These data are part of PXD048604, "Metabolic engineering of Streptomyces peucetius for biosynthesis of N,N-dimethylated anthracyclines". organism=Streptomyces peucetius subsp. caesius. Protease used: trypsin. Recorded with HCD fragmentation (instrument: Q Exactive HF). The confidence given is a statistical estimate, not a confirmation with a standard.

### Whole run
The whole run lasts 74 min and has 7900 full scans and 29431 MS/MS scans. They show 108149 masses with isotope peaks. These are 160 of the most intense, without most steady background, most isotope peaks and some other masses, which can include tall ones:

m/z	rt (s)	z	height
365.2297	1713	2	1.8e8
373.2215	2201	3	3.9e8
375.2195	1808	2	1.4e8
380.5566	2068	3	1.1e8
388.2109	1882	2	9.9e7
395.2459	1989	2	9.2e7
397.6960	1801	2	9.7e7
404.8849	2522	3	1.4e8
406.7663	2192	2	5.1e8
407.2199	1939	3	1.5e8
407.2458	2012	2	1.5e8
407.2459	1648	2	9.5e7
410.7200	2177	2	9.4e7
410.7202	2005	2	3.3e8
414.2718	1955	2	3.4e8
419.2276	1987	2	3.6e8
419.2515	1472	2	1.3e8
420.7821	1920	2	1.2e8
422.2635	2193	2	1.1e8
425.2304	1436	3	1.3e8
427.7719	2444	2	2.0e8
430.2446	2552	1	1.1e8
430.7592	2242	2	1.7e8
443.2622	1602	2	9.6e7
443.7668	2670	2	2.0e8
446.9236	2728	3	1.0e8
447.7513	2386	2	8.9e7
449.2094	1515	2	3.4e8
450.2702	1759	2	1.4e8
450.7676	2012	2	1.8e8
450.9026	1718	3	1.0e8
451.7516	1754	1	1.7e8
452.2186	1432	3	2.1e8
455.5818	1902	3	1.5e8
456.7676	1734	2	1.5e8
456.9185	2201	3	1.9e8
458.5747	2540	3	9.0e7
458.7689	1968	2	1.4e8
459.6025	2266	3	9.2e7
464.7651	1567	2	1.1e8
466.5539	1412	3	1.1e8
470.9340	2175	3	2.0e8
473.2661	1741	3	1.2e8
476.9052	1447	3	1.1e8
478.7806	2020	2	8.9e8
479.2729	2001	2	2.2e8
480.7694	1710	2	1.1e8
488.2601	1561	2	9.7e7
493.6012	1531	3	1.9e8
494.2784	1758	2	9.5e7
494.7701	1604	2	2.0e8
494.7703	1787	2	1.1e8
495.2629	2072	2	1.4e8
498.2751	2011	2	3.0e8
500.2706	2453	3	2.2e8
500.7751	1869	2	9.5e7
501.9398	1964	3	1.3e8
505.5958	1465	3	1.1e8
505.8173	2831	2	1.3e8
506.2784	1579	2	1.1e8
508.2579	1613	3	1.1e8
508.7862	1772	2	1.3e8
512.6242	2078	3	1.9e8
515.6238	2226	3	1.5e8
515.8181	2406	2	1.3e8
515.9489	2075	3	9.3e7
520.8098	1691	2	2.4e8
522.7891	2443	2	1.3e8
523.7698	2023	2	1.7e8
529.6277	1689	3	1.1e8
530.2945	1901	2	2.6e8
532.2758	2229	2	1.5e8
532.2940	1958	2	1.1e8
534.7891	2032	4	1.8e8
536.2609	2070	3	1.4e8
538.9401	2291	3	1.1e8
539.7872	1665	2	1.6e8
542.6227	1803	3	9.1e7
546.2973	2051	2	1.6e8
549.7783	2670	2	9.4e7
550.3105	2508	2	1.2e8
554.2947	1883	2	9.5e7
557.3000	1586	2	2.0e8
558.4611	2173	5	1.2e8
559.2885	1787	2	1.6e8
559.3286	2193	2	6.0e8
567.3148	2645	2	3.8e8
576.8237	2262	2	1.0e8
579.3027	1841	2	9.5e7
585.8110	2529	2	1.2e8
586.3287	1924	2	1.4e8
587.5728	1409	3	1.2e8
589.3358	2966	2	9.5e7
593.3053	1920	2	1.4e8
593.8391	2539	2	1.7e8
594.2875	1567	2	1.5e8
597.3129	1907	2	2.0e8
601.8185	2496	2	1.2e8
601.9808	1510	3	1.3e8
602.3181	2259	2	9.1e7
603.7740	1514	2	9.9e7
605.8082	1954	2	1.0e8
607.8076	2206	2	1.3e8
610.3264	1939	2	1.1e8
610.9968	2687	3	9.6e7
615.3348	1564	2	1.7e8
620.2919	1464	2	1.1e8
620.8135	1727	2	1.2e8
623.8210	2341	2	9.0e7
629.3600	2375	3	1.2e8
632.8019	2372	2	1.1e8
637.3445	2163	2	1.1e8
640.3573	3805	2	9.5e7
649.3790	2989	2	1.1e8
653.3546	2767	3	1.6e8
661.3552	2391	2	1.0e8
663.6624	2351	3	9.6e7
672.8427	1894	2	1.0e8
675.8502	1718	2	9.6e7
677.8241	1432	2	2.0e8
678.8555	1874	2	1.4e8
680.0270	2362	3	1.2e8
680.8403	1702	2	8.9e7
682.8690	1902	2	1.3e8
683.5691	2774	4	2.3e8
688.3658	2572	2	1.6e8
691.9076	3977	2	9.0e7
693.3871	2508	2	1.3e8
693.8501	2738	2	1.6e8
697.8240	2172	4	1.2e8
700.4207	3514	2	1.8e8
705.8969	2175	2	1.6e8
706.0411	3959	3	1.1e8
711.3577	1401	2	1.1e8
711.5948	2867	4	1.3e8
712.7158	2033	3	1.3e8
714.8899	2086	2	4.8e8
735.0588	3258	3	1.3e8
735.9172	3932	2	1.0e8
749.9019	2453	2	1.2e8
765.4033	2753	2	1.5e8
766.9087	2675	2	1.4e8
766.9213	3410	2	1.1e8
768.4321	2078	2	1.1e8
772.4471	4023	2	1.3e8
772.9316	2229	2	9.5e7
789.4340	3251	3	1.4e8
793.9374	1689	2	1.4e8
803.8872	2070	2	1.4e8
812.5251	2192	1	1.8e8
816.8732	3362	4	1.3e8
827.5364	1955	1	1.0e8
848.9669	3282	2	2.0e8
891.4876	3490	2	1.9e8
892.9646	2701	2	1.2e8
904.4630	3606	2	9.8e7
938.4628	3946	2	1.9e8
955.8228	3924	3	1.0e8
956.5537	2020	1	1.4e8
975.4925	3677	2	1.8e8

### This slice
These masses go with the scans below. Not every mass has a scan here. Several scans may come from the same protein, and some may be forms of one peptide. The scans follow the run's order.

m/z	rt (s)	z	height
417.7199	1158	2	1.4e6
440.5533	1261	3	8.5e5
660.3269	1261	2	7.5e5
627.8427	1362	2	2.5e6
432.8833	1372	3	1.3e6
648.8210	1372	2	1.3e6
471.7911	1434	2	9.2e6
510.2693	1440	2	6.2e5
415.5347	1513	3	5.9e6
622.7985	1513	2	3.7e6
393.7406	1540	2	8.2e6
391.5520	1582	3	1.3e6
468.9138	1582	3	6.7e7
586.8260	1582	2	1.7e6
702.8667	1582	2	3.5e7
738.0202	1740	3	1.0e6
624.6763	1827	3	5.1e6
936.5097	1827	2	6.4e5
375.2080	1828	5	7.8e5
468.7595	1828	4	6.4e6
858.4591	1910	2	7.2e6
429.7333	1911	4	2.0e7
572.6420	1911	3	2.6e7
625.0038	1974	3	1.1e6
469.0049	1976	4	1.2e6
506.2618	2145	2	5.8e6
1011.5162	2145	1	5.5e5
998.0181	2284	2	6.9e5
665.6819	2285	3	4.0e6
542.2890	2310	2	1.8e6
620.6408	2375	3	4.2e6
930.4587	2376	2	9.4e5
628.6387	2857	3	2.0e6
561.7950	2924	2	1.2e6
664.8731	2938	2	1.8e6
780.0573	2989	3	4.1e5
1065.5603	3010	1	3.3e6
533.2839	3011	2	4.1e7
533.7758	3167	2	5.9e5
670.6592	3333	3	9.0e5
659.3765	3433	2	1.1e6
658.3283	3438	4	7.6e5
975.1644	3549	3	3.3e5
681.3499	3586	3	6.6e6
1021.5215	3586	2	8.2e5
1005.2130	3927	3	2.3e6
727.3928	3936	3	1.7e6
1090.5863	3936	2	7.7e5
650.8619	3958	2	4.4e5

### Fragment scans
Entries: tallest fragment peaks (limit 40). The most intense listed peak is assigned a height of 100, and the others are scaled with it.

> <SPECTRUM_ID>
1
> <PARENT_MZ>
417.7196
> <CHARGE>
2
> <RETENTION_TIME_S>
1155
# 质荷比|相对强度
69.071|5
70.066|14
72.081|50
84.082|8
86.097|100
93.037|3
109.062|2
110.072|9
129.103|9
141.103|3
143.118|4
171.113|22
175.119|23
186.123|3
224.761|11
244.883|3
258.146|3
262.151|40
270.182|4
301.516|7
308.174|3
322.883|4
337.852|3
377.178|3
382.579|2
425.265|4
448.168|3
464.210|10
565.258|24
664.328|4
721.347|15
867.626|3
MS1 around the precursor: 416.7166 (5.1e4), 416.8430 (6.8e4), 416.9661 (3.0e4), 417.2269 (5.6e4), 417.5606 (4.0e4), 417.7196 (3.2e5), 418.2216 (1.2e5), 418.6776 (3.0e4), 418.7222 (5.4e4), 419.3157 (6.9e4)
Suggested sequence: IGVTSDSR, probability 0.99
Ion assignments: 175.119 y1, 262.151 y2, 377.178 y3, 464.210 y4, 565.258 y5, 664.328 y6, 721.347 y7, 171.113 b2, 270.182 b3, 143.118 a2, 258.146 int. GVT, 72.081 V immonium, 86.097 L/I immonium

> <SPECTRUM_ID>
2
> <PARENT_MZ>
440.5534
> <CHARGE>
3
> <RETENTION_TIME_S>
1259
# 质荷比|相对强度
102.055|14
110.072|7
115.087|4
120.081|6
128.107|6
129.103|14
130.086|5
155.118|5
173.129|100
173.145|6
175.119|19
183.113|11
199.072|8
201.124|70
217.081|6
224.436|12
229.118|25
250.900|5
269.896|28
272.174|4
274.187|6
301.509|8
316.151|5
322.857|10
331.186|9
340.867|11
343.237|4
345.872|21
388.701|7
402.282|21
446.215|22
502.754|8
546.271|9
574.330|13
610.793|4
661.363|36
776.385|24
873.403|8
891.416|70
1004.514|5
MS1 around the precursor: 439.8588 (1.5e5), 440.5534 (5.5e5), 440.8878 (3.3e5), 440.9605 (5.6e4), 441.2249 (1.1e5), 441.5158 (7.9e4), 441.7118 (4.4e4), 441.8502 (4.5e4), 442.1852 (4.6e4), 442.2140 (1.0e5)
Suggested sequence: VESIDDSGDKVR, probability 0.99
Ion assignments: 175.119 y1, 274.187 y2, 402.282 y3, 574.330 y5, 661.363 y6, 331.186 y6++, 776.385 y7, 388.701 y7++, 891.416 y8, 446.215 y8++, 1004.514 y9, 502.754 y9++, 546.271 y10++, 610.793 y11++, 229.118 b2, 316.151 b3, 873.403 y8-H2O, 201.124 a2, 199.072 int. ES-H2O, 217.081 int. ES, 102.055 E immonium

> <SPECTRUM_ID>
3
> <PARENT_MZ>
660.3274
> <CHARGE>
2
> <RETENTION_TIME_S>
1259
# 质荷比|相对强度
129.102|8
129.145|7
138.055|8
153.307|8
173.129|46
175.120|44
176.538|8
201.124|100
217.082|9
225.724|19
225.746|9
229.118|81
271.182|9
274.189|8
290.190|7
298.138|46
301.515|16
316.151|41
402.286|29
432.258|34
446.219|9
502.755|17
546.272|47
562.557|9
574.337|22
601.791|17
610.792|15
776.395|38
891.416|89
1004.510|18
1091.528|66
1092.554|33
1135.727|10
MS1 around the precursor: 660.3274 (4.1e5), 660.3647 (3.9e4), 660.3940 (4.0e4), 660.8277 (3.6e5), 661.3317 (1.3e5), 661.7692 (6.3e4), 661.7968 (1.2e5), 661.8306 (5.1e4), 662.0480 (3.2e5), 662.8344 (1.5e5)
Same neutral mass as scan 2, in a different charge state and at about the same time. The peaks in common include that scan's y5, y7, y8, y8++, y9, y9++, y10++ and y11++.
Suggested sequence: VESIDDSGDKVR, probability 0.99
Ion assignments: 175.120 y1, 274.189 y2, 402.286 y3, 574.337 y5, 776.395 y7, 891.416 y8, 446.219 y8++, 1004.510 y9, 502.755 y9++, 1091.528 y10, 546.272 y10++, 610.792 y11++, 229.118 b2, 316.151 b3, 601.791 y11-H2O++, 298.138 b3-H2O, 201.124 a2, 217.082 int. ES

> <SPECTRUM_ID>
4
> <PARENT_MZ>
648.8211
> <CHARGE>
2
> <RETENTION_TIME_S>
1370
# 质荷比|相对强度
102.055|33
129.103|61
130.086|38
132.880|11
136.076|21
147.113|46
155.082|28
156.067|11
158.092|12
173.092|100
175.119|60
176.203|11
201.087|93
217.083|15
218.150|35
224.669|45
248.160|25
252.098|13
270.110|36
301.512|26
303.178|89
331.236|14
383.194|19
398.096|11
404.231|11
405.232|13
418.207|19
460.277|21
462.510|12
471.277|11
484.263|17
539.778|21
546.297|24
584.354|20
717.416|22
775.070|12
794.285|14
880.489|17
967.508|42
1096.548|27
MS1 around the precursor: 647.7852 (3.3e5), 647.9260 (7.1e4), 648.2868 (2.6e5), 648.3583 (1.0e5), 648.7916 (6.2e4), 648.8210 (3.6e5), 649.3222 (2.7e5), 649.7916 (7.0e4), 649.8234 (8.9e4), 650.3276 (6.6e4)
Suggested sequence: AEESYEKEIAK, probability 0.99
Ion assignments: 147.113 y1, 218.150 y2, 331.236 y3, 460.277 y4, 717.416 y6, 880.489 y7, 967.508 y8, 484.263 y8++, 1096.548 y9, 201.087 b2, 129.103 y1-H2O, 130.086 y1-NH3, 539.778 y9-H2O++, 173.092 a2, 217.083 int. ES, 102.055 E immonium, 136.076 Y immonium

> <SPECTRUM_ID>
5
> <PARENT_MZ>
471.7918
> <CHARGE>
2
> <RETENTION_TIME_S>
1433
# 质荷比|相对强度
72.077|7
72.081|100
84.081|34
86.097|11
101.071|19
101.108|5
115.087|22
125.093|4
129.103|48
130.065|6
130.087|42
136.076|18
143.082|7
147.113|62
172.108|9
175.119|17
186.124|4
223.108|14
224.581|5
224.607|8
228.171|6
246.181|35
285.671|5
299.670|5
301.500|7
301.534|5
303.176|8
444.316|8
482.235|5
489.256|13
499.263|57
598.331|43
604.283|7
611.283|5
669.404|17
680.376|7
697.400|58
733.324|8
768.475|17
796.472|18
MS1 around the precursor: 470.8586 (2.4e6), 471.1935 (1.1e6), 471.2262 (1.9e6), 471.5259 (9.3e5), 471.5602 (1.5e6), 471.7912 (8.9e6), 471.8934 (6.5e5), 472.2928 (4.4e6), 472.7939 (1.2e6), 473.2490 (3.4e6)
Suggested sequence: RLNDVVVK, probability 0.98
Protein: Large ribosomal subunit protein uL30 (rpmD, A0ABY6IDS8)
Ion assignments: 147.113 y1, 246.181 y2, 444.316 y4, 499.263 b4, 598.331 b5, 299.670 b5++, 697.400 b6, 796.472 b7, 129.103 y1-H2O, 130.087 y1-NH3, 228.171 y2-H2O, 482.235 b4-NH3, 680.376 b6-NH3, 669.404 a6, 768.475 a7, 72.081 V immonium, 84.081 K-NH3 immonium, 86.097 L/I immonium, 101.108 K immonium

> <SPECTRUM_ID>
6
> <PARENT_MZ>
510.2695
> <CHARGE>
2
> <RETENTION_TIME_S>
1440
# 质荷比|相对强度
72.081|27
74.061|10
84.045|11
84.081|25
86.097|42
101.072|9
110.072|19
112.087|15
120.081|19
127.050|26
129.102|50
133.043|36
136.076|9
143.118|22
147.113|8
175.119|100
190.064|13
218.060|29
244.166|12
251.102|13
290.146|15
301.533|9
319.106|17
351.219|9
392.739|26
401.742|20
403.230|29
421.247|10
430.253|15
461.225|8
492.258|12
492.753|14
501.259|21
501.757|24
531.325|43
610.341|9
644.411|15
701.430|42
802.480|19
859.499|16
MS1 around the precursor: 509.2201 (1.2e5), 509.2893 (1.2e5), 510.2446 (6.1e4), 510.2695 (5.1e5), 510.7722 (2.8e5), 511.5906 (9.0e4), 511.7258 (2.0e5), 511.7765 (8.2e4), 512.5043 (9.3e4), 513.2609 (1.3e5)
Suggested sequence: C(+57.02)GTGLKLDR, probability 0.99
Ion assignments: 175.119 y1, 290.146 y2, 403.230 y3, 531.325 y4, 644.411 y5, 701.430 y6, 351.219 y6++, 802.480 y7, 401.742 y7++, 859.499 y8, 430.253 y8++, 218.060 b2, 319.106 b3, 392.739 y7-H2O++, 421.247 y8-H2O++, 133.043 a1, 190.064 a2, 501.259 p-H2O++, 501.757 p-NH3++, 74.061 T immonium, 84.081 K-NH3 immonium, 86.097 L/I immonium, 112.087 R-NH3 immonium

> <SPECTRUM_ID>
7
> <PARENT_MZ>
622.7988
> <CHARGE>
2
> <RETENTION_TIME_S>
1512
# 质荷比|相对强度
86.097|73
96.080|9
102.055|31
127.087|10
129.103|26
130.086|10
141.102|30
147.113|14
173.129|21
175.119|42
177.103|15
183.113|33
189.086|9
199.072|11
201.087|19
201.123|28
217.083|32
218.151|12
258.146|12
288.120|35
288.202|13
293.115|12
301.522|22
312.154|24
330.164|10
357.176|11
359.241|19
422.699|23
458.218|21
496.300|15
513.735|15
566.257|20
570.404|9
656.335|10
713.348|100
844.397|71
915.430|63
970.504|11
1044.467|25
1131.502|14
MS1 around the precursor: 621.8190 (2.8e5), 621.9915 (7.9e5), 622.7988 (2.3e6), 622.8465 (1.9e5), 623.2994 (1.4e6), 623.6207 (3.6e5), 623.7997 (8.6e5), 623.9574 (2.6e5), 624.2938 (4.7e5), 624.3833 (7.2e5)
Suggested sequence: LSEAMGC(+57.02)HAIR, probability 0.99
Protein: Acetolactate synthase (OGH68_26050, A0ABY6IC68)
Ion assignments: 175.119 y1, 288.202 y2, 359.241 y3, 496.300 y4, 656.335 y5, 713.348 y6, 357.176 y6++, 844.397 y7, 422.699 y7++, 915.430 y8, 458.218 y8++, 1044.467 y9, 1131.502 y10, 566.257 y10++, 201.123 b2, 330.164 b3, 513.735 y9-H2O++, 183.113 b2-H2O, 312.154 b3-H2O, 173.129 a2, 189.086 int. SE-CO, 199.072 int. SE-H2O, 201.087 int. EA, 217.083 int. SE, 288.120 int. SEA, 86.097 L/I immonium, 102.055 E immonium

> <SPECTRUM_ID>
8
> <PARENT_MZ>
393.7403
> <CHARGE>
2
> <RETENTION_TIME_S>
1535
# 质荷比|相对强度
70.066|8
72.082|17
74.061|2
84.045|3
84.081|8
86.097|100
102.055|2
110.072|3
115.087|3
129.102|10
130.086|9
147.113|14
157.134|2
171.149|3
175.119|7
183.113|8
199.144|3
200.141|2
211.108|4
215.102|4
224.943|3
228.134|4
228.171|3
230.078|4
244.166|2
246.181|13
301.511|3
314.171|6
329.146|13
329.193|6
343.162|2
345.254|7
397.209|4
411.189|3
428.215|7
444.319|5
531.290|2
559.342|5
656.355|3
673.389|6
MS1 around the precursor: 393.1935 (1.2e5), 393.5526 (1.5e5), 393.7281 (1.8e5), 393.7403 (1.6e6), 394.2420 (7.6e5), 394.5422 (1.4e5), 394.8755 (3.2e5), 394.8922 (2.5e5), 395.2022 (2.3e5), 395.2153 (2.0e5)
Compared with scan 5, this peptide measures about 156.10 Da lighter. The peaks in common include that scan's y1, y2 and y4. Moved by the same mass: scan 5's b4 to 343.162 (b3 here).
Suggested sequence: LNDVVVK, probability 0.99
Protein: Large ribosomal subunit protein uL30 (rpmD, A0ABY6IDS8)
Ion assignments: 147.113 y1, 246.181 y2, 345.254 y3, 444.319 y4, 559.342 y5, 673.389 y6, 228.134 b2, 343.162 b3, 129.102 y1-H2O, 130.086 y1-NH3, 228.171 y2-H2O, 656.355 y6-NH3, 211.108 b2-NH3, 200.141 a2, 171.149 int. VV-CO, 199.144 int. VV, 215.102 int. DV, 230.078 int. ND, 314.171 int. DVV, 329.146 int. NDV, 428.215 int. NDVV, 72.082 V immonium, 84.081 K-NH3 immonium, 86.097 L/I immonium

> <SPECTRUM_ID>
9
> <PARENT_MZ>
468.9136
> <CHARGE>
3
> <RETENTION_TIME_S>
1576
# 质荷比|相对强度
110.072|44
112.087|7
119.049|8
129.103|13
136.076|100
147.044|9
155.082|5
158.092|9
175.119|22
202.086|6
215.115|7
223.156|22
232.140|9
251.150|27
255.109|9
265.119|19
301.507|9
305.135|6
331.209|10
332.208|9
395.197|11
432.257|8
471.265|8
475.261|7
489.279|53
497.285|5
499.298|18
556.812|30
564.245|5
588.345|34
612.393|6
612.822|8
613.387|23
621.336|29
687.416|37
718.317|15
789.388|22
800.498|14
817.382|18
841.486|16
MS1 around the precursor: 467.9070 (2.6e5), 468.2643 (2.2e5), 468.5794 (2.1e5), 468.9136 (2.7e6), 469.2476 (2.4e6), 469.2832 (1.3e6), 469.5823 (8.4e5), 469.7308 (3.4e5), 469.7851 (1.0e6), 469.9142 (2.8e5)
Suggested sequence: YEDRPGVVGTVGR, probability 0.99
Ion assignments: 175.119 y1, 232.140 y2, 331.209 y3, 432.257 y4, 489.279 y5, 588.345 y6, 687.416 y7, 841.486 y9, 499.298 y10++, 556.812 y11++, 621.336 y12++, 564.245 b4, 718.317 b6, 817.382 b7, 158.092 y1-NH3, 215.115 y2-NH3, 471.265 y5-H2O, 612.822 y12-NH3++, 265.119 a2, 789.388 a7, 155.082 int. PG, 112.087 R-NH3 immonium, 136.076 Y immonium

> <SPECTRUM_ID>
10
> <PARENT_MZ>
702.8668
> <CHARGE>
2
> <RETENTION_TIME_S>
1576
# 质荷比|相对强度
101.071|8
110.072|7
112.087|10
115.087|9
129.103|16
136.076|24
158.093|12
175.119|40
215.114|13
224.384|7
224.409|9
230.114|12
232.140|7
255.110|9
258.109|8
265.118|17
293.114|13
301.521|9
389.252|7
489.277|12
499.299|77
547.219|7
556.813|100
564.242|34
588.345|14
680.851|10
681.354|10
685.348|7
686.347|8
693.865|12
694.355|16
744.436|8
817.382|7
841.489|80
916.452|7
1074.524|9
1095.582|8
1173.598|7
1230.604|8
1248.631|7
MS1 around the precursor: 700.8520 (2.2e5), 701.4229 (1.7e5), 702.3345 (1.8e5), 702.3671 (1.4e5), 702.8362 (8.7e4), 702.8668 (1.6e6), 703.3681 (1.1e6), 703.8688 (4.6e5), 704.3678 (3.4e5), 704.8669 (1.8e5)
Same neutral mass as scan 9, at another charge and at about the same time. Shared peaks include that scan's b7, y1, y2, y5, y6, y9, y10++ and y11++.
Suggested sequence: YEDRPGVVGTVGR, probability 0.99
Ion assignments: 175.119 y1, 232.140 y2, 489.277 y5, 588.345 y6, 744.436 y8, 841.489 y9, 499.299 y10++, 556.813 y11++, 293.114 b2, 564.242 b4, 817.382 b7, 916.452 b8, 1074.524 b10, 1173.598 b11, 1230.604 b12, 158.093 y1-NH3, 215.114 y2-NH3, 1095.582 y11-NH3, 547.219 b4-NH3, 265.118 a2, 693.865 p-H2O++, 694.355 p-NH3++, 112.087 R-NH3 immonium, 136.076 Y immonium

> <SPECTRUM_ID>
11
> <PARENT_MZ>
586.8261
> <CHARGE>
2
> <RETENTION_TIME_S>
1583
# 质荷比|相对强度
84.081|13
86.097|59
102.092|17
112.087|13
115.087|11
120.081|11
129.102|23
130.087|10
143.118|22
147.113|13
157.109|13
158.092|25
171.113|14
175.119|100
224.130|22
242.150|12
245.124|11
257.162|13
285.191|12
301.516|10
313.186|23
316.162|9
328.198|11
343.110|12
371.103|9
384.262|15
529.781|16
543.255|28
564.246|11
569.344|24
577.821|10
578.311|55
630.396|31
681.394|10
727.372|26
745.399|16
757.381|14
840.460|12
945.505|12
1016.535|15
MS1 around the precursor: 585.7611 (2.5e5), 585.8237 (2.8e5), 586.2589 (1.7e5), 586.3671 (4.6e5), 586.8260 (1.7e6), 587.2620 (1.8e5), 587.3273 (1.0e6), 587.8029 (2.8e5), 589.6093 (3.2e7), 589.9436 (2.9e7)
Suggested sequence: RAAEDALIASR, probability 0.99
Ion assignments: 175.119 y1, 630.396 y6, 945.505 y9, 1016.535 y10, 543.255 b5, 727.372 b7, 840.460 b8, 157.109 y1-H2O, 158.092 y1-NH3, 245.124 y2-NH3, 316.162 y3-NH3, 577.821 p-H2O++, 578.311 p-NH3++, 86.097 L/I immonium, 112.087 R-NH3 immonium

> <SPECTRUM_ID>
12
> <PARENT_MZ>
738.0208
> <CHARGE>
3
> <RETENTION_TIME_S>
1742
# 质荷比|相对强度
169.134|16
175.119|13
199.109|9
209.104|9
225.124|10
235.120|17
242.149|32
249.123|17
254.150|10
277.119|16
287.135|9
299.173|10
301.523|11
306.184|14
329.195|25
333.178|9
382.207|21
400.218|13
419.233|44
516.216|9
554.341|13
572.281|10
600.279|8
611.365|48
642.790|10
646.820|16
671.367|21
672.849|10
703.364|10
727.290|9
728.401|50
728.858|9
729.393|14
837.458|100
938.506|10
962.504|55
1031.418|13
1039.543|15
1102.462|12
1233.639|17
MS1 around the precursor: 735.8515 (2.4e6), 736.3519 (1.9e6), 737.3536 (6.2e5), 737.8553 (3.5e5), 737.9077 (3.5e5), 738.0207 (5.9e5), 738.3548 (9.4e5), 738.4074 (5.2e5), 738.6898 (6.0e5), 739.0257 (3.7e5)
Suggested sequence: FESVHAMNDAATTPEGPKPGR, probability 0.99
Protein: LexA repressor (lexA, A0ABY6IGQ7)
Ion assignments: 175.119 y1, 329.195 y3, 554.341 y5, 611.365 y6, 306.184 y6++, 837.458 y8, 419.233 y8++, 938.506 y9, 277.119 b2, 600.279 b5, 1031.418 b9, 516.216 b9++, 1102.462 b10, 249.123 a2, 572.281 a5, 199.109 int. TP, 209.104 int. HA

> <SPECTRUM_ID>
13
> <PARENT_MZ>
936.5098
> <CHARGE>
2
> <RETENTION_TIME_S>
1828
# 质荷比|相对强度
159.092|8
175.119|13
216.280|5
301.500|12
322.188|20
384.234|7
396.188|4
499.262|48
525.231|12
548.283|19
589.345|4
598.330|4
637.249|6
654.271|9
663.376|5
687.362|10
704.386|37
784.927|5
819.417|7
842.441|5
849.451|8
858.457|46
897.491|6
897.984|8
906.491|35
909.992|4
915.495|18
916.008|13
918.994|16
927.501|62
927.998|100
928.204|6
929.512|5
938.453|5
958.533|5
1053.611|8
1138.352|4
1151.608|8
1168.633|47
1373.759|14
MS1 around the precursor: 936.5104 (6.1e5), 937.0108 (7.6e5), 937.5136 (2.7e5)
Relative to scan 5, this peptide measures about 929.44 Da heavier. Recurring here: scan 5's b4 and b5. Shifted by that mass: scan 5's y4 to 1373.759 (y11 here).
Suggested sequence: RLNDVVVKEDRPEFR, probability 0.99
Protein: Large ribosomal subunit protein uL30 (rpmD, A0ABY6IDS8)
Ion assignments: 175.119 y1, 322.188 y2, 548.283 y4, 704.386 y5, 819.417 y6, 1373.759 y11, 858.457 y14++, 384.234 b3, 499.262 b4, 598.330 b5, 1053.611 b9, 1168.633 b10, 849.451 b14++, 687.362 y5-NH3, 1151.608 b10-NH3, 927.501 p-H2O++, 927.998 p-NH3++

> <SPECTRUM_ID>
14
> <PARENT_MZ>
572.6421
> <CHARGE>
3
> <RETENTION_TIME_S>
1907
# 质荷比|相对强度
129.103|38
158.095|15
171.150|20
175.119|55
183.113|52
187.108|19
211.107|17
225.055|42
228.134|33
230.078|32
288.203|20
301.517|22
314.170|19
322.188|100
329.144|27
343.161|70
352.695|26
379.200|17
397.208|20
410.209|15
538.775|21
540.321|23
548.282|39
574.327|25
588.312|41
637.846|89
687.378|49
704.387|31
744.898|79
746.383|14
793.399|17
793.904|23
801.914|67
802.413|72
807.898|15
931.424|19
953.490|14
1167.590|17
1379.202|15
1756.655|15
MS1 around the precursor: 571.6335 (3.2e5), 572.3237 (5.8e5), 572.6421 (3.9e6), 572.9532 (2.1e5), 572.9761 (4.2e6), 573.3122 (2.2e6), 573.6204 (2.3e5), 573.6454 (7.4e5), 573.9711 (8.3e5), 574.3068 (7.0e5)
Against scan 13, the neutral mass is about 156.10 Da lighter. Recurring here: scan 13's y1, y2, y4 and y5. Moved by the same mass: that scan's b3 to 228.134 (b2 here), b4 to 343.161 (b3 here).
Suggested sequence: LNDVVVKEDRPEFR, probability 0.99
Protein: Large ribosomal subunit protein uL30 (rpmD, A0ABY6IDS8)
Ion assignments: 175.119 y1, 322.188 y2, 548.282 y4, 704.387 y5, 352.695 y5++, 410.209 y6++, 538.775 y8++, 588.312 y9++, 637.846 y10++, 687.378 y11++, 744.898 y12++, 801.914 y13++, 228.134 b2, 343.161 b3, 158.095 y1-NH3, 931.424 y7-NH3, 793.399 y13-NH3++, 211.107 b2-NH3, 230.078 int. ND, 314.170 int. DVV, 329.144 int. NDV, 793.904 y13-NH3++ iso1, 802.413 y13++ iso1

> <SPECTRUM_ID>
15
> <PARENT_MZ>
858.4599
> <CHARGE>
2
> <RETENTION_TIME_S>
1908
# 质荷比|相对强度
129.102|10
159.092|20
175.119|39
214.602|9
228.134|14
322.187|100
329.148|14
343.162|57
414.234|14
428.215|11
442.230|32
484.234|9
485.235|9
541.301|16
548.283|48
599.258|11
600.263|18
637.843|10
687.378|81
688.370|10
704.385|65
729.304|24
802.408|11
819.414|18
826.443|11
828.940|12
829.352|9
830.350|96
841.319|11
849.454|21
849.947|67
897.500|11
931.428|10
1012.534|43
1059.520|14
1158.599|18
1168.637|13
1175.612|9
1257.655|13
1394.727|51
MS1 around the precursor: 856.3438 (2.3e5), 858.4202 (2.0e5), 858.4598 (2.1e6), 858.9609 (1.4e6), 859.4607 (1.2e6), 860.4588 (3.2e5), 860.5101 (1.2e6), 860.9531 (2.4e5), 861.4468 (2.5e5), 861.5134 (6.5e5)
The same neutral mass as scan 14, in a different charge state and at about the same time. The peaks in common include scan 14's b2, b3, y1, y2, y4, y5, y10++ and y11++.
Suggested sequence: LNDVVVKEDRPEFR, probability 0.99
Protein: Large ribosomal subunit protein uL30 (rpmD, A0ABY6IDS8)
Ion assignments: 175.119 y1, 322.187 y2, 548.283 y4, 704.385 y5, 819.414 y6, 1175.612 y9, 637.843 y10++, 687.378 y11++, 228.134 b2, 343.162 b3, 442.230 b4, 541.301 b5, 897.500 b8, 1012.534 b9, 1168.637 b10, 1394.727 b12, 931.428 y7-NH3, 1059.520 y8-NH3, 1158.599 y9-NH3, 1257.655 y10-NH3, 414.234 a4, 849.454 p-H2O++, 849.947 p-NH3++, 329.148 int. NDV, 428.215 int. NDVV

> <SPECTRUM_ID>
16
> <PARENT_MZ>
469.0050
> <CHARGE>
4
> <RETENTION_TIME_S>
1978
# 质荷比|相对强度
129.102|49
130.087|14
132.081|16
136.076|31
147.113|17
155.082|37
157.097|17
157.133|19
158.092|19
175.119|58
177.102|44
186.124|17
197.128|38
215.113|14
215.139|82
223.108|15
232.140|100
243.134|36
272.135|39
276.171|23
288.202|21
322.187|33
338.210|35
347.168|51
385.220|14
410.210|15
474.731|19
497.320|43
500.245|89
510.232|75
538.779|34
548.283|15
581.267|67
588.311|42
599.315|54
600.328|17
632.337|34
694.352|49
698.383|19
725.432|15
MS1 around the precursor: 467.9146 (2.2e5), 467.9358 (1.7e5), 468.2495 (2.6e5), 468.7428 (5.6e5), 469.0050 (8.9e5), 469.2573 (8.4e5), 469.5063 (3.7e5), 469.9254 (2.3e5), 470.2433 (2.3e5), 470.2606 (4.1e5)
Against scan 13, this peptide measures about 0.99 Da heavier. Shared peaks include that scan's y1, y2 and y4. Shifted by that mass: that scan's b3 to 385.220, b4 to 500.245, b5 to 599.315.
Suggested sequence: RLN(+0.98)DVVVKEDRPEFR, probability 0.98
Protein: Large ribosomal subunit protein uL30 (rpmD, A0ABY6IDS8)
Ion assignments: 175.119 y1, 322.187 y2, 548.283 y4, 410.210 y6++, 474.731 y7++, 538.779 y8++, 588.311 y9++, 385.220 b3, 500.245 b4, 599.315 b5, 698.383 b6, 158.092 y1-NH3

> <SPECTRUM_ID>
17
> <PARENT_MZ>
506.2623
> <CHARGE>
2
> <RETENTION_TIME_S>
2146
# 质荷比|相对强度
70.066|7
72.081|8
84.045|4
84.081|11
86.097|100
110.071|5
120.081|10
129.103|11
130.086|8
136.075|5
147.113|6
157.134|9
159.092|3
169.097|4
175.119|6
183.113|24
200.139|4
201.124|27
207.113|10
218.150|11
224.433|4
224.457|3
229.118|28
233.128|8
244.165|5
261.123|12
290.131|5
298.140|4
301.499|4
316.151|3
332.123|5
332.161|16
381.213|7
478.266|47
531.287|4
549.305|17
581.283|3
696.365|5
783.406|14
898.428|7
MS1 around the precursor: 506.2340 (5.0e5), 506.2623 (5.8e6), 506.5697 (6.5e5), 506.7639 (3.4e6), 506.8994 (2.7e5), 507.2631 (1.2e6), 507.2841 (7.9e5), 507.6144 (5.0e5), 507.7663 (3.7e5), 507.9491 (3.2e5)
Suggested sequence: LDSFAPYAK, probability 0.99
Protein: Acetolactate synthase (OGH68_26050, A0ABY6IC68)
Ion assignments: 147.113 y1, 218.150 y2, 381.213 y3, 478.266 y4, 549.305 y5, 696.365 y6, 783.406 y7, 898.428 y8, 229.118 b2, 316.151 b3, 129.103 y1-H2O, 130.086 y1-NH3, 200.139 y2-H2O, 298.140 b3-H2O, 201.124 a2, 169.097 int. AP, 233.128 int. PY-CO, 261.123 int. PY, 332.161 int. APY, 70.066 P immonium, 84.081 K-NH3 immonium, 86.097 L/I immonium, 120.081 F immonium, 136.075 Y immonium

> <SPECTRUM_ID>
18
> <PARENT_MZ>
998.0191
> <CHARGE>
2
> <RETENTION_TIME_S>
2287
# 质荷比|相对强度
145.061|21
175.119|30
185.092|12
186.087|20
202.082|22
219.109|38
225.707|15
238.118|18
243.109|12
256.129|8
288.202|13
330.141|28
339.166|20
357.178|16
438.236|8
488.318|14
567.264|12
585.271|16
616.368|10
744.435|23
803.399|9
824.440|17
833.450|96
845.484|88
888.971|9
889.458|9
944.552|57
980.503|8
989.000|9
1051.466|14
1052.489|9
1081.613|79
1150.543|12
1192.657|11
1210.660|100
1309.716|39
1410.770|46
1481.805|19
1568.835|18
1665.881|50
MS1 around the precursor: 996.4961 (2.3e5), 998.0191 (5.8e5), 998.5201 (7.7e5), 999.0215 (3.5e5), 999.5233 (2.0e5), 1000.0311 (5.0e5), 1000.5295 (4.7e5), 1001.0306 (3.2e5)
Suggested sequence: SGGQPSATVEHVTGAQSLIR, probability 0.99
Protein: Acetolactate synthase (OGH68_26050, A0ABY6IC68)
Ion assignments: 175.119 y1, 288.202 y2, 488.318 y4, 744.435 y7, 845.484 y8, 944.552 y9, 1081.613 y10, 1210.660 y11, 1309.716 y12, 1410.770 y13, 1481.805 y14, 1568.835 y15, 1665.881 y16, 833.450 y16++, 145.061 b2, 202.082 b3, 330.141 b4, 1150.543 b12, 824.440 y16-H2O++, 888.971 y17-NH3++, 567.264 b12-NH3++, 185.092 int. PS, 186.087 int. GQ, 238.118 int. PSA-H2O, 243.109 int. GGQ, 256.129 int. PSA, 357.178 int. PSAT

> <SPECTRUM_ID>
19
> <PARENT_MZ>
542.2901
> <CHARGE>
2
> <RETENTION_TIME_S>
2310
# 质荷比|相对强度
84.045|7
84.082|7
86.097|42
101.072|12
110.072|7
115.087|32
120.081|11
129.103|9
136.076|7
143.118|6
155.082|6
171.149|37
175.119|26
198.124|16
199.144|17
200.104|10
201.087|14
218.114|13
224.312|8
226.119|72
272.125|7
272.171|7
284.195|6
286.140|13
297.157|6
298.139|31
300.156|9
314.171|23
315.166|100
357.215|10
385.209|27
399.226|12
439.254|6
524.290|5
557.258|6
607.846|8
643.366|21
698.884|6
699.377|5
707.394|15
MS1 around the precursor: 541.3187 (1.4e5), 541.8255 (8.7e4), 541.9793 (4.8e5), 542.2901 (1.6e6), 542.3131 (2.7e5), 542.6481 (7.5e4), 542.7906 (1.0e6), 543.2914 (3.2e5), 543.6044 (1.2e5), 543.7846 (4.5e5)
Suggested sequence: VVDAIN(+0.98)GVPQA, probability 0.95
Ion assignments: 218.114 y2, 315.166 y3, 199.144 b2, 314.171 b3, 385.209 b4, 200.104 y2-H2O, 201.087 y2-NH3, 297.157 y3-H2O, 298.139 y3-NH3, 171.149 a2, 357.215 a4, 198.124 int. PQ-CO, 226.119 int. PQ, 272.125 int. N(+0.98)GV, 286.140 int. VDA, 300.156 int. DAI, 399.226 int. VDAI, 84.045 Q-NH3 immonium, 86.097 L/I immonium, 101.072 Q immonium

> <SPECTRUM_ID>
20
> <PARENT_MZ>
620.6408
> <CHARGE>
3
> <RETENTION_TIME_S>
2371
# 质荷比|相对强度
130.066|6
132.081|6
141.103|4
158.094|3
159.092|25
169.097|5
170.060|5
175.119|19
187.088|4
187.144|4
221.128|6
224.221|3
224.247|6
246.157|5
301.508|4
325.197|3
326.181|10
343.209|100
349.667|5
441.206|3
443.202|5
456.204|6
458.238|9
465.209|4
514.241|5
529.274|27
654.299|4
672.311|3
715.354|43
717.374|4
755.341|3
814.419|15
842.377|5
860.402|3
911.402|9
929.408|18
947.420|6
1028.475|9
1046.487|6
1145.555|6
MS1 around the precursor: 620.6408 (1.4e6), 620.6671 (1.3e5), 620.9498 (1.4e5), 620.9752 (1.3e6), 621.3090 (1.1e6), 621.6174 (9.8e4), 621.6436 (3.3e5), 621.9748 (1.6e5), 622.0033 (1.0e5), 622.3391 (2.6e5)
Suggested sequence: TFGHAGTTSSVVWADPAR, probability 0.99
Ion assignments: 175.119 y1, 246.157 y2, 343.209 y3, 458.238 y4, 529.274 y5, 715.354 y6, 814.419 y7, 443.202 b4, 514.241 b5, 672.311 b7, 860.402 b9, 947.420 b10, 1046.487 b11, 1145.555 b12, 158.094 y1-NH3, 325.197 y3-H2O, 326.181 y3-NH3, 441.206 y4-NH3, 349.667 y6-NH3++, 654.299 b7-H2O, 755.341 b8-H2O, 842.377 b9-H2O, 929.408 b10-H2O, 465.209 b10-H2O++, 1028.475 b11-H2O, 221.128 a2, 141.103 int. PA-CO, 169.097 int. PA, 159.092 W immonium

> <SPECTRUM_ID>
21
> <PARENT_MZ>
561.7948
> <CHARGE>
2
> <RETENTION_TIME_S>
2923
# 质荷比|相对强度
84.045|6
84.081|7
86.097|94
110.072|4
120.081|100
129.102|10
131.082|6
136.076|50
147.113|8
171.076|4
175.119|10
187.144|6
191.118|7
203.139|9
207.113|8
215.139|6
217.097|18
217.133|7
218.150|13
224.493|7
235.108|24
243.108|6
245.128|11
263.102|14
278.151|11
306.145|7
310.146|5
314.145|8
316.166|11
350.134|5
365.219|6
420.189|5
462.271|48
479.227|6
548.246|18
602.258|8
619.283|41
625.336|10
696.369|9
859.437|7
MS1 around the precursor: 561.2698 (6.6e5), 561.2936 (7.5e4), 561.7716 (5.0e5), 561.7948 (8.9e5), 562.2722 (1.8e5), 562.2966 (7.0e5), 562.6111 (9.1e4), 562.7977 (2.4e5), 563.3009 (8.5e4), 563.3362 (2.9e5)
Suggested sequence: (+57.02)-TFNQALSTLA, probability 0.70
Ion assignments: 203.139 y2, 306.145 b2, 420.189 b3, 548.246 b4, 619.283 b5, 602.258 b5-NH3, 131.082 a1, 278.151 a2, 187.144 int. TL-CO, 215.139 int. TL, 243.108 int. NQ, 314.145 int. NQA, 84.045 Q-NH3 immonium, 86.097 L/I immonium, 120.081 F immonium

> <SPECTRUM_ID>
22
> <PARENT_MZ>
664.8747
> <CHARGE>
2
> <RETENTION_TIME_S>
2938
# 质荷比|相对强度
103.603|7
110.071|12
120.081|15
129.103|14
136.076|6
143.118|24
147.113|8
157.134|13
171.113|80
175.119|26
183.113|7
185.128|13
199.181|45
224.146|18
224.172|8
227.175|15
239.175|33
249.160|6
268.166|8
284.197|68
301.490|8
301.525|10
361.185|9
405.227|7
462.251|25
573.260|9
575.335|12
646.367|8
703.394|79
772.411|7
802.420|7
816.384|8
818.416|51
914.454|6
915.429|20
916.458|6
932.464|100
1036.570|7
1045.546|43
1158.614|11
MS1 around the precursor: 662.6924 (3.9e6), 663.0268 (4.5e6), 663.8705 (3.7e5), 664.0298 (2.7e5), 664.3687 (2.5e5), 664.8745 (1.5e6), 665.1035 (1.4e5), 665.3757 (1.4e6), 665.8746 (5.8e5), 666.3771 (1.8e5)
Suggested sequence: VAIINN(+0.98)GALGMVR, probability 0.99
Protein: Acetolactate synthase (OGH68_26050, A0ABY6IC68)
Ion assignments: 175.119 y1, 405.227 y3, 462.251 y4, 575.335 y5, 646.367 y6, 703.394 y7, 818.416 y8, 932.464 y9, 1045.546 y10, 171.113 b2, 284.197 b3, 915.429 y9-NH3, 143.118 a2, 157.134 int. AI-CO, 185.128 int. AI, 199.181 int. II-CO, 227.175 int. II

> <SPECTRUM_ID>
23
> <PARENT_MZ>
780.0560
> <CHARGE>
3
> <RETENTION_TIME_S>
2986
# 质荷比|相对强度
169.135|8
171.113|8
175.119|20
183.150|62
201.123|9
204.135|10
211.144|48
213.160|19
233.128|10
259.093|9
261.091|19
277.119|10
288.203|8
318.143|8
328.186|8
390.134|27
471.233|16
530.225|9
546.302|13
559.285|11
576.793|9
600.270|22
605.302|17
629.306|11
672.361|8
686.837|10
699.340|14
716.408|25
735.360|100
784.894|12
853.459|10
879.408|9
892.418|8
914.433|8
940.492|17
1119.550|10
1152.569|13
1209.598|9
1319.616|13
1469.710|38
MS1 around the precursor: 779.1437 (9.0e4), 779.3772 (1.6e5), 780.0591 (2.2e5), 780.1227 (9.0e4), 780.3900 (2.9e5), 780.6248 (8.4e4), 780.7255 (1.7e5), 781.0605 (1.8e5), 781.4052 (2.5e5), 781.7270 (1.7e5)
Suggested sequence: AVPLMEEVPYGPDSHGISGVQR, probability 0.99
Ion assignments: 175.119 y1, 546.302 y5, 716.408 y7, 853.459 y8, 940.492 y9, 1152.569 y11, 576.793 y11++, 1209.598 y12, 605.302 y12++, 686.837 y13++, 1469.710 y14, 735.360 y14++, 784.894 y15++, 171.113 b2, 183.150 int. PL-CO, 201.123 int. IS, 211.144 int. PL, 259.093 int. EE, 261.091 int. ME, 318.143 int. PYG, 390.134 int. MEE, 530.225 int. PYGPD, 600.270 int. PLMEE, 699.340 int. PLMEEV

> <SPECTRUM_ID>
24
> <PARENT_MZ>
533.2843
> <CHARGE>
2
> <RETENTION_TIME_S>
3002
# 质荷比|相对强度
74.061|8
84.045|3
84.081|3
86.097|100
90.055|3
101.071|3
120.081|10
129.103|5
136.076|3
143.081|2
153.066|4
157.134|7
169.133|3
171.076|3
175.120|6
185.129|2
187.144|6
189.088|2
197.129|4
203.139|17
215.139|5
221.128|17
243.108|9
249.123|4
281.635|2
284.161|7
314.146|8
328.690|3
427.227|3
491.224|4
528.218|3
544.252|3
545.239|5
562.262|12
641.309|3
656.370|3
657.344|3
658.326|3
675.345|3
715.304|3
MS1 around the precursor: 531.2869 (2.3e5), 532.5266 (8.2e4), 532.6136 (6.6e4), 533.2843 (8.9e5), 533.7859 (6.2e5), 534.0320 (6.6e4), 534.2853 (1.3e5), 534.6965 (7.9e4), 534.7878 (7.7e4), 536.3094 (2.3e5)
Suggested sequence: TFNQALSTLA, probability 0.99
Ion assignments: 90.055 y1, 203.139 y2, 249.123 b2, 491.224 b4, 562.262 b5, 675.345 b6, 185.129 y2-H2O, 544.252 b5-H2O, 545.239 b5-NH3, 658.326 b6-NH3, 74.061 a1, 221.128 a2, 171.076 int. ST-H2O, 187.144 int. TL-CO, 189.088 int. ST, 197.129 int. TL-H2O, 215.139 int. TL, 243.108 int. NQ, 314.146 int. NQA, 427.227 int. NQAL, 84.045 Q-NH3 immonium, 86.097 L/I immonium, 101.071 Q immonium, 120.081 F immonium

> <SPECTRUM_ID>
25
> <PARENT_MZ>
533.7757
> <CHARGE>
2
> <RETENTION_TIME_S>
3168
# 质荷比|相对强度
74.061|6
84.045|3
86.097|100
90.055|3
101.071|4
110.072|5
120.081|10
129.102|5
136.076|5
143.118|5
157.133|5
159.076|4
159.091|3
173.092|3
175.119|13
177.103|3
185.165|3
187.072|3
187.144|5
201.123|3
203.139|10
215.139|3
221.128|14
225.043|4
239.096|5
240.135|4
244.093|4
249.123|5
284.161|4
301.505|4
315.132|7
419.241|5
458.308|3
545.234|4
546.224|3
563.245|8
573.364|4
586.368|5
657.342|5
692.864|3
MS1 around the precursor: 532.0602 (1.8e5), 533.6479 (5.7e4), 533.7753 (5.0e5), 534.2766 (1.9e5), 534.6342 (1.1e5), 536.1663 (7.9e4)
Suggested sequence: TFN(+0.98)QALSTLA, probability 0.45
Ion assignments: 90.055 y1, 203.139 y2, 249.123 b2, 563.245 b5, 545.234 b5-H2O, 546.224 b5-NH3, 74.061 a1, 221.128 a2, 187.144 int. TL-CO, 201.123 int. LS, 215.139 int. TL, 244.093 int. N(+0.98)Q, 315.132 int. N(+0.98)QA, 84.045 Q-NH3 immonium, 86.097 L/I immonium, 101.071 Q immonium, 120.081 F immonium

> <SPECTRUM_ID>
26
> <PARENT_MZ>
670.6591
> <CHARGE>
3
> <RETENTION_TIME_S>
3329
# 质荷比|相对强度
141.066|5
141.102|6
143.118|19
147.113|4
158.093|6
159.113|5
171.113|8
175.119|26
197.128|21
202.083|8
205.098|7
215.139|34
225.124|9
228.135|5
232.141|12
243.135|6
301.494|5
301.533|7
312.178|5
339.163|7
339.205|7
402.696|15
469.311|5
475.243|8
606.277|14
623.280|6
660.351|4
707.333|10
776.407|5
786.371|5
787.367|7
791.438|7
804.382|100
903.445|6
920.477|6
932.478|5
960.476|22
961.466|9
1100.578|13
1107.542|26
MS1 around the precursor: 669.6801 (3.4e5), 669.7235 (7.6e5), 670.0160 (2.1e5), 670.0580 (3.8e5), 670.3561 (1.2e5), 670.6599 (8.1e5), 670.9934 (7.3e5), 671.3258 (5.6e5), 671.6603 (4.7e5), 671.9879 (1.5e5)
Suggested sequence: ELNSGGTMLFGVPTMYHR, probability 0.99
Ion assignments: 175.119 y1, 312.178 y2, 475.243 y3, 606.277 y4, 707.333 y5, 804.382 y6, 402.696 y6++, 903.445 y7, 960.476 y8, 1107.542 y9, 243.135 b2, 158.093 y1-NH3, 786.371 y6-H2O, 787.367 y6-NH3, 225.124 b2-H2O, 339.163 b3-H2O, 215.139 a2, 197.128 int. VP, 202.083 int. NS, 205.098 int. FG, 228.135 int. LN

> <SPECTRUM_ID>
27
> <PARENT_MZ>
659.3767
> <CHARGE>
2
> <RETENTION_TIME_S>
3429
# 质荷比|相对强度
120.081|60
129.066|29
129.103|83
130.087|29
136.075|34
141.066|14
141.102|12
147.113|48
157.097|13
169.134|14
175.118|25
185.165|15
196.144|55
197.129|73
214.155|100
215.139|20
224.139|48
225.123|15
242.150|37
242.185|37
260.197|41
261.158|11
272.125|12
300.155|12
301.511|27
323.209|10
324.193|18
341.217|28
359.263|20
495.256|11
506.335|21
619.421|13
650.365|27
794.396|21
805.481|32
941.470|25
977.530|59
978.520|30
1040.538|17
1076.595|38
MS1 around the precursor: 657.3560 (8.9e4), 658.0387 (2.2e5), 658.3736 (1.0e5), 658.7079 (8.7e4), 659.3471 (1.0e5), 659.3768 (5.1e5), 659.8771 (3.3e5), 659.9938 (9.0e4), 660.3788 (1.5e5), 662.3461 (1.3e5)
Suggested sequence: QLVGDGELFVLK, probability 0.99
Protein: LexA repressor (lexA, A0ABY6IGQ7)
Ion assignments: 147.113 y1, 260.197 y2, 359.263 y3, 506.335 y4, 619.421 y5, 805.481 y7, 977.530 y9, 1076.595 y10, 242.150 b2, 341.217 b3, 129.103 y1-H2O, 130.087 y1-NH3, 242.185 y2-H2O, 224.139 b2-H2O, 225.123 b2-NH3, 323.209 b3-H2O, 324.193 b3-NH3, 495.256 b5-H2O, 794.396 b8-H2O, 941.470 b9-H2O, 1040.538 b10-H2O, 214.155 a2, 650.365 p-H2O++, 157.097 int. VG, 261.158 int. LF, 272.125 int. VGD, 300.155 int. GEL, 120.081 F immonium

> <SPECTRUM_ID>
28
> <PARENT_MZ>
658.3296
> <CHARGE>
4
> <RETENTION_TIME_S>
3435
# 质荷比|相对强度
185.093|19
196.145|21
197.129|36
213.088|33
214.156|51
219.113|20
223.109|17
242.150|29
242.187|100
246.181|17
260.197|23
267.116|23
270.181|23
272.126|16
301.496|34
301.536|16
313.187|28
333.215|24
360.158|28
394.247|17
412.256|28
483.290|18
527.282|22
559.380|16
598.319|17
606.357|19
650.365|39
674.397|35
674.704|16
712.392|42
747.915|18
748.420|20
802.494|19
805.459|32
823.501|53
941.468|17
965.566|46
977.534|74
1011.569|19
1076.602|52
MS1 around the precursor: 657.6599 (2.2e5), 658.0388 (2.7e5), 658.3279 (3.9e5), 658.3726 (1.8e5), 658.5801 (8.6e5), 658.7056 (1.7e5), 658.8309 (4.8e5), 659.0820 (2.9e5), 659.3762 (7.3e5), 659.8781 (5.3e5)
Suggested sequence: ESYDDPSKVDAPDFVYKDILSVK, probability 0.90
Ion assignments: 246.181 y2, 333.215 y3, 559.380 y5, 674.397 y6, 802.494 y7, 965.566 y8, 483.290 y8++, 606.357 y10++, 712.392 y12++, 747.915 y13++, 313.187 int. PSK, 360.158 int. PDF, 412.256 int. PSKV, 527.282 int. PSKVD, 598.319 int. PSKVDA, 748.420 y13++ iso1

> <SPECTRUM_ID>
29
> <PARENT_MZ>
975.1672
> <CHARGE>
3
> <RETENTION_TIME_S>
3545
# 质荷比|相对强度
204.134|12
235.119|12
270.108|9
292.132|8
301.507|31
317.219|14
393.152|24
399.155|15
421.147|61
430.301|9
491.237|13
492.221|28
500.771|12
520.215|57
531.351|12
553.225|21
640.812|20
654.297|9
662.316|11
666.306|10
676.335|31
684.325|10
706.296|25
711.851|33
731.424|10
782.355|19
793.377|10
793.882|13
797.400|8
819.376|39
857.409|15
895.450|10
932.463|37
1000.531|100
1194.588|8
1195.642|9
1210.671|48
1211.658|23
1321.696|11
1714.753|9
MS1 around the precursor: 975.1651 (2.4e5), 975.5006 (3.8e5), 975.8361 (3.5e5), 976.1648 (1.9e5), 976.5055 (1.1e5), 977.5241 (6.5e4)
Suggested sequence: EN(-17.03)GHVWLLPHNAAYQPIPGDEATILGK, probability 0.70
Protein: LexA repressor (lexA, A0ABY6IGQ7), if the peptide is right
Ion assignments: 204.134 y2, 317.219 y3, 430.301 y4, 531.351 y5, 731.424 y7, 1000.531 y10, 500.771 y10++, 1210.671 y12, 421.147 b4, 520.215 b5, 706.296 b6, 819.376 b7, 932.463 b8, 640.812 b11++, 676.335 b12++, 711.851 b13++, 793.377 b14++, 857.409 b15++, 1321.696 y13-NH3, 393.152 a4, 492.221 a5, 235.119 int. PH, 270.108 int. PGD, 491.237 int. PHNAA, 654.297 int. PHNAAY, 793.882 b14++ iso1

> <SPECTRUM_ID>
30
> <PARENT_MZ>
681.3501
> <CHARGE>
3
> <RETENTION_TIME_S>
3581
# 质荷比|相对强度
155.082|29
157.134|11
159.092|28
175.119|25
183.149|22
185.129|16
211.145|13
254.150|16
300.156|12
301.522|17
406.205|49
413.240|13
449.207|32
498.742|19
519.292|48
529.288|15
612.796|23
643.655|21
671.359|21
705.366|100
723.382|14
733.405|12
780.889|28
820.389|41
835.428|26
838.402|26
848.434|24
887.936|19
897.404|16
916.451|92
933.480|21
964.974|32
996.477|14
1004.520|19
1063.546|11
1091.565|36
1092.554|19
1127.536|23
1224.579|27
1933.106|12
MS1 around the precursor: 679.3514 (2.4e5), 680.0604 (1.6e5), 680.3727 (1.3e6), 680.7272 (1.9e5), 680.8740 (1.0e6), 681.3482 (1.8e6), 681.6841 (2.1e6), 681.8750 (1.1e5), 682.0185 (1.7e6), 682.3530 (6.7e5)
Suggested sequence: LPGVDDREQVLDWLSGSR, probability 0.99
Ion assignments: 175.119 y1, 406.205 y4, 519.292 y5, 705.366 y6, 820.389 y7, 933.480 y8, 723.382 y12++, 780.889 y13++, 838.402 y14++, 887.936 y15++, 916.451 y16++, 964.974 y17++, 643.655 y17+++, 211.145 b2, 1091.565 b10-H2O, 183.149 a2, 155.082 int. PG, 254.150 int. PGV, 159.092 W immonium

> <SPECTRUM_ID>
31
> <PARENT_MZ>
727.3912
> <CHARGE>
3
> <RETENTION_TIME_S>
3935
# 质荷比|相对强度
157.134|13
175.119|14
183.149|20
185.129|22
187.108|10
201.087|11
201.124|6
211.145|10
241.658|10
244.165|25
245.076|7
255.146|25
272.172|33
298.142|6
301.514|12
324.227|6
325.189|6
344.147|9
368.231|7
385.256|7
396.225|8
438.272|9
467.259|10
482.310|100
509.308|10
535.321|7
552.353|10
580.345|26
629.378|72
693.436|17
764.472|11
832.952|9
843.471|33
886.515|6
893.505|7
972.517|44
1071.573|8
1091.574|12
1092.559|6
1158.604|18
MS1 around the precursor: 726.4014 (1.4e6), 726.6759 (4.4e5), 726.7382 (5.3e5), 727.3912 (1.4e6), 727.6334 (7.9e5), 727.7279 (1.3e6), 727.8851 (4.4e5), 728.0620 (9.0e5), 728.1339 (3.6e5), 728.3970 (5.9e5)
Suggested sequence: IAAGGPILAEESVEDVFPLPR, probability 0.99
Protein: LexA repressor (lexA, A0ABY6IGQ7)
Ion assignments: 175.119 y1, 272.172 y2, 385.256 y3, 482.310 y4, 241.658 y4++, 629.378 y5, 843.471 y7, 972.517 y8, 1071.573 y9, 1158.604 y10, 185.129 b2, 467.259 b6, 580.345 b7, 693.436 b8, 764.472 b9, 893.505 b10, 255.146 y2-NH3, 368.231 y3-NH3, 1091.574 b12-H2O, 157.134 a2, 552.353 a7, 183.149 int. PI-CO, 187.108 int. SV, 201.087 int. AE, 211.145 int. PI, 245.076 int. ED, 324.227 int. PIL, 325.189 int. GGPI, 344.147 int. VED

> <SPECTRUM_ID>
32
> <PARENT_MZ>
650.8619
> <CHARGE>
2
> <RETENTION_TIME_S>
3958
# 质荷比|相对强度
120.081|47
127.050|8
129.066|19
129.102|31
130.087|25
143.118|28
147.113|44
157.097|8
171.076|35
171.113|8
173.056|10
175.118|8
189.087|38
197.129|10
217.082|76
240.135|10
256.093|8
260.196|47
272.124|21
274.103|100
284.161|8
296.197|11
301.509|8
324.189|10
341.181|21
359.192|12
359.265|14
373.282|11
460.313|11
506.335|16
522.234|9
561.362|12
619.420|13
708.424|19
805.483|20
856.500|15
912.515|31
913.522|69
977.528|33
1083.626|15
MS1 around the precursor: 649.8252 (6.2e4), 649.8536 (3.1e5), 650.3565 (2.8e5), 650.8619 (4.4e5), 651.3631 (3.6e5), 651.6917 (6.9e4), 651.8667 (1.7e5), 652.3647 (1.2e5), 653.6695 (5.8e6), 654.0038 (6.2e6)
Compared with scan 27, this peptide measures about 17.03 Da lighter. Shared peaks include scan 27's y1, y2, y3, y4, y5, y7 and y9. Shifted by that mass: that scan's b3 to 324.189.
Suggested sequence: (-17.03)-QLVGDGELFVLK, probability 0.99
Protein: LexA repressor (lexA, A0ABY6IGQ7)
Ion assignments: 147.113 y1, 260.196 y2, 359.265 y3, 506.335 y4, 619.420 y5, 805.483 y7, 977.528 y9, 324.189 b3, 129.102 y1-H2O, 130.087 y1-NH3, 197.129 a2, 296.197 a3, 272.124 int. VGD, 120.081 F immonium

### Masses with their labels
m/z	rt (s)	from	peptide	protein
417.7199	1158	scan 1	IGVTSDSR	-
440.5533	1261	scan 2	VESIDDSGDKVR	-
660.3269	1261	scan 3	VESIDDSGDKVR	-
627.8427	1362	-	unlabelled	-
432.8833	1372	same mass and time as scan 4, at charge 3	AEESYEKEIAK	-
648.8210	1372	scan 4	AEESYEKEIAK	-
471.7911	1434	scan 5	RLNDVVVK	rpmD
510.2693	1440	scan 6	C(+57.02)GTGLKLDR	-
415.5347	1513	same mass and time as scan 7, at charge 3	LSEAMGC(+57.02)HAIR	Acetolactate synthase (A0ABY6IC68)
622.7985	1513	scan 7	LSEAMGC(+57.02)HAIR	Acetolactate synthase (A0ABY6IC68)
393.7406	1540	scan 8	LNDVVVK	rpmD
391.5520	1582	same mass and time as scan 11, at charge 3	RAAEDALIASR	-
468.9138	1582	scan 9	YEDRPGVVGTVGR	-
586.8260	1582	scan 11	RAAEDALIASR	-
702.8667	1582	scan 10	YEDRPGVVGTVGR	-
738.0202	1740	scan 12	FESVHAMNDAATTPEGPKPGR	lexA
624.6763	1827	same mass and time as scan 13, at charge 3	RLNDVVVKEDRPEFR	rpmD
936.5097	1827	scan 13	RLNDVVVKEDRPEFR	rpmD
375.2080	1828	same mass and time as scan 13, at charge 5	RLNDVVVKEDRPEFR	rpmD
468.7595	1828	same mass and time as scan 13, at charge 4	RLNDVVVKEDRPEFR	rpmD
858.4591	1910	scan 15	LNDVVVKEDRPEFR	rpmD
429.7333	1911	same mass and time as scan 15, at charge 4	LNDVVVKEDRPEFR	rpmD
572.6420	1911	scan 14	LNDVVVKEDRPEFR	rpmD
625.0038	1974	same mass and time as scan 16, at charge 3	RLN(+0.98)DVVVKEDRPEFR	rpmD
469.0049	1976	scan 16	RLN(+0.98)DVVVKEDRPEFR	rpmD
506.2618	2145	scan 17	LDSFAPYAK	Acetolactate synthase (A0ABY6IC68)
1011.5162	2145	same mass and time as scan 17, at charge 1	LDSFAPYAK	Acetolactate synthase (A0ABY6IC68)
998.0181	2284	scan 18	SGGQPSATVEHVTGAQSLIR	Acetolactate synthase (A0ABY6IC68)
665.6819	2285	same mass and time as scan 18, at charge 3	SGGQPSATVEHVTGAQSLIR	Acetolactate synthase (A0ABY6IC68)
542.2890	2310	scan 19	VVDAIN(+0.98)GVPQA	-
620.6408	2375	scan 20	TFGHAGTTSSVVWADPAR	-
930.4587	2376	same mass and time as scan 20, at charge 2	TFGHAGTTSSVVWADPAR	-
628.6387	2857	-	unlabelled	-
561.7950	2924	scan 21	(+57.02)-TFNQALSTLA (uncertain)	-
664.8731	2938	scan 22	VAIINN(+0.98)GALGMVR	Acetolactate synthase (A0ABY6IC68)
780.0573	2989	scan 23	AVPLMEEVPYGPDSHGISGVQR	-
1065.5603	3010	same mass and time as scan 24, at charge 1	TFNQALSTLA	-
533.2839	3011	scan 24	TFNQALSTLA	-
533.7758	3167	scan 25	TFN(+0.98)QALSTLA (only a guess)	-
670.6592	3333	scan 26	ELNSGGTMLFGVPTMYHR	-
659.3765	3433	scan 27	QLVGDGELFVLK	lexA
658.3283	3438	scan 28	ESYDDPSKVDAPDFVYKDILSVK	-
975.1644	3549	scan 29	EN(-17.03)GHVWLLPHNAAYQPIPGDEATILGK (uncertain)	lexA, if the peptide is right
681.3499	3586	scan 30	LPGVDDREQVLDWLSGSR	-
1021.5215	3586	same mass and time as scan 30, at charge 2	LPGVDDREQVLDWLSGSR	-
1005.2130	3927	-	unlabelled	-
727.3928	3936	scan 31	IAAGGPILAEESVEDVFPLPR	lexA
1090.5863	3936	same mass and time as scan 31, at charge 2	IAAGGPILAEESVEDVFPLPR	lexA
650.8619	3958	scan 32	(-17.03)-QLVGDGELFVLK	lexA

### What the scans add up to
- Scans 5, 8, 13, 14, 15 and 16: 4 peptides of Large ribosomal subunit protein uL30 (rpmD, A0ABY6IDS8). These scans cover residues 30-44 of its 60 residues.
- Scans 7, 17, 18 and 22: 4 peptides of Acetolactate synthase (OGH68_26050, A0ABY6IC68). These scans cover residues 17-36, 313-321, 498-510 and 549-559 of its 622 residues.
- Scans 12, 27, 31 and 32: 3 peptides of LexA repressor (lexA, A0ABY6IGQ7). These scans cover residues 20-40 and 148-180 of its 261 residues. Scan 29 may belong here too.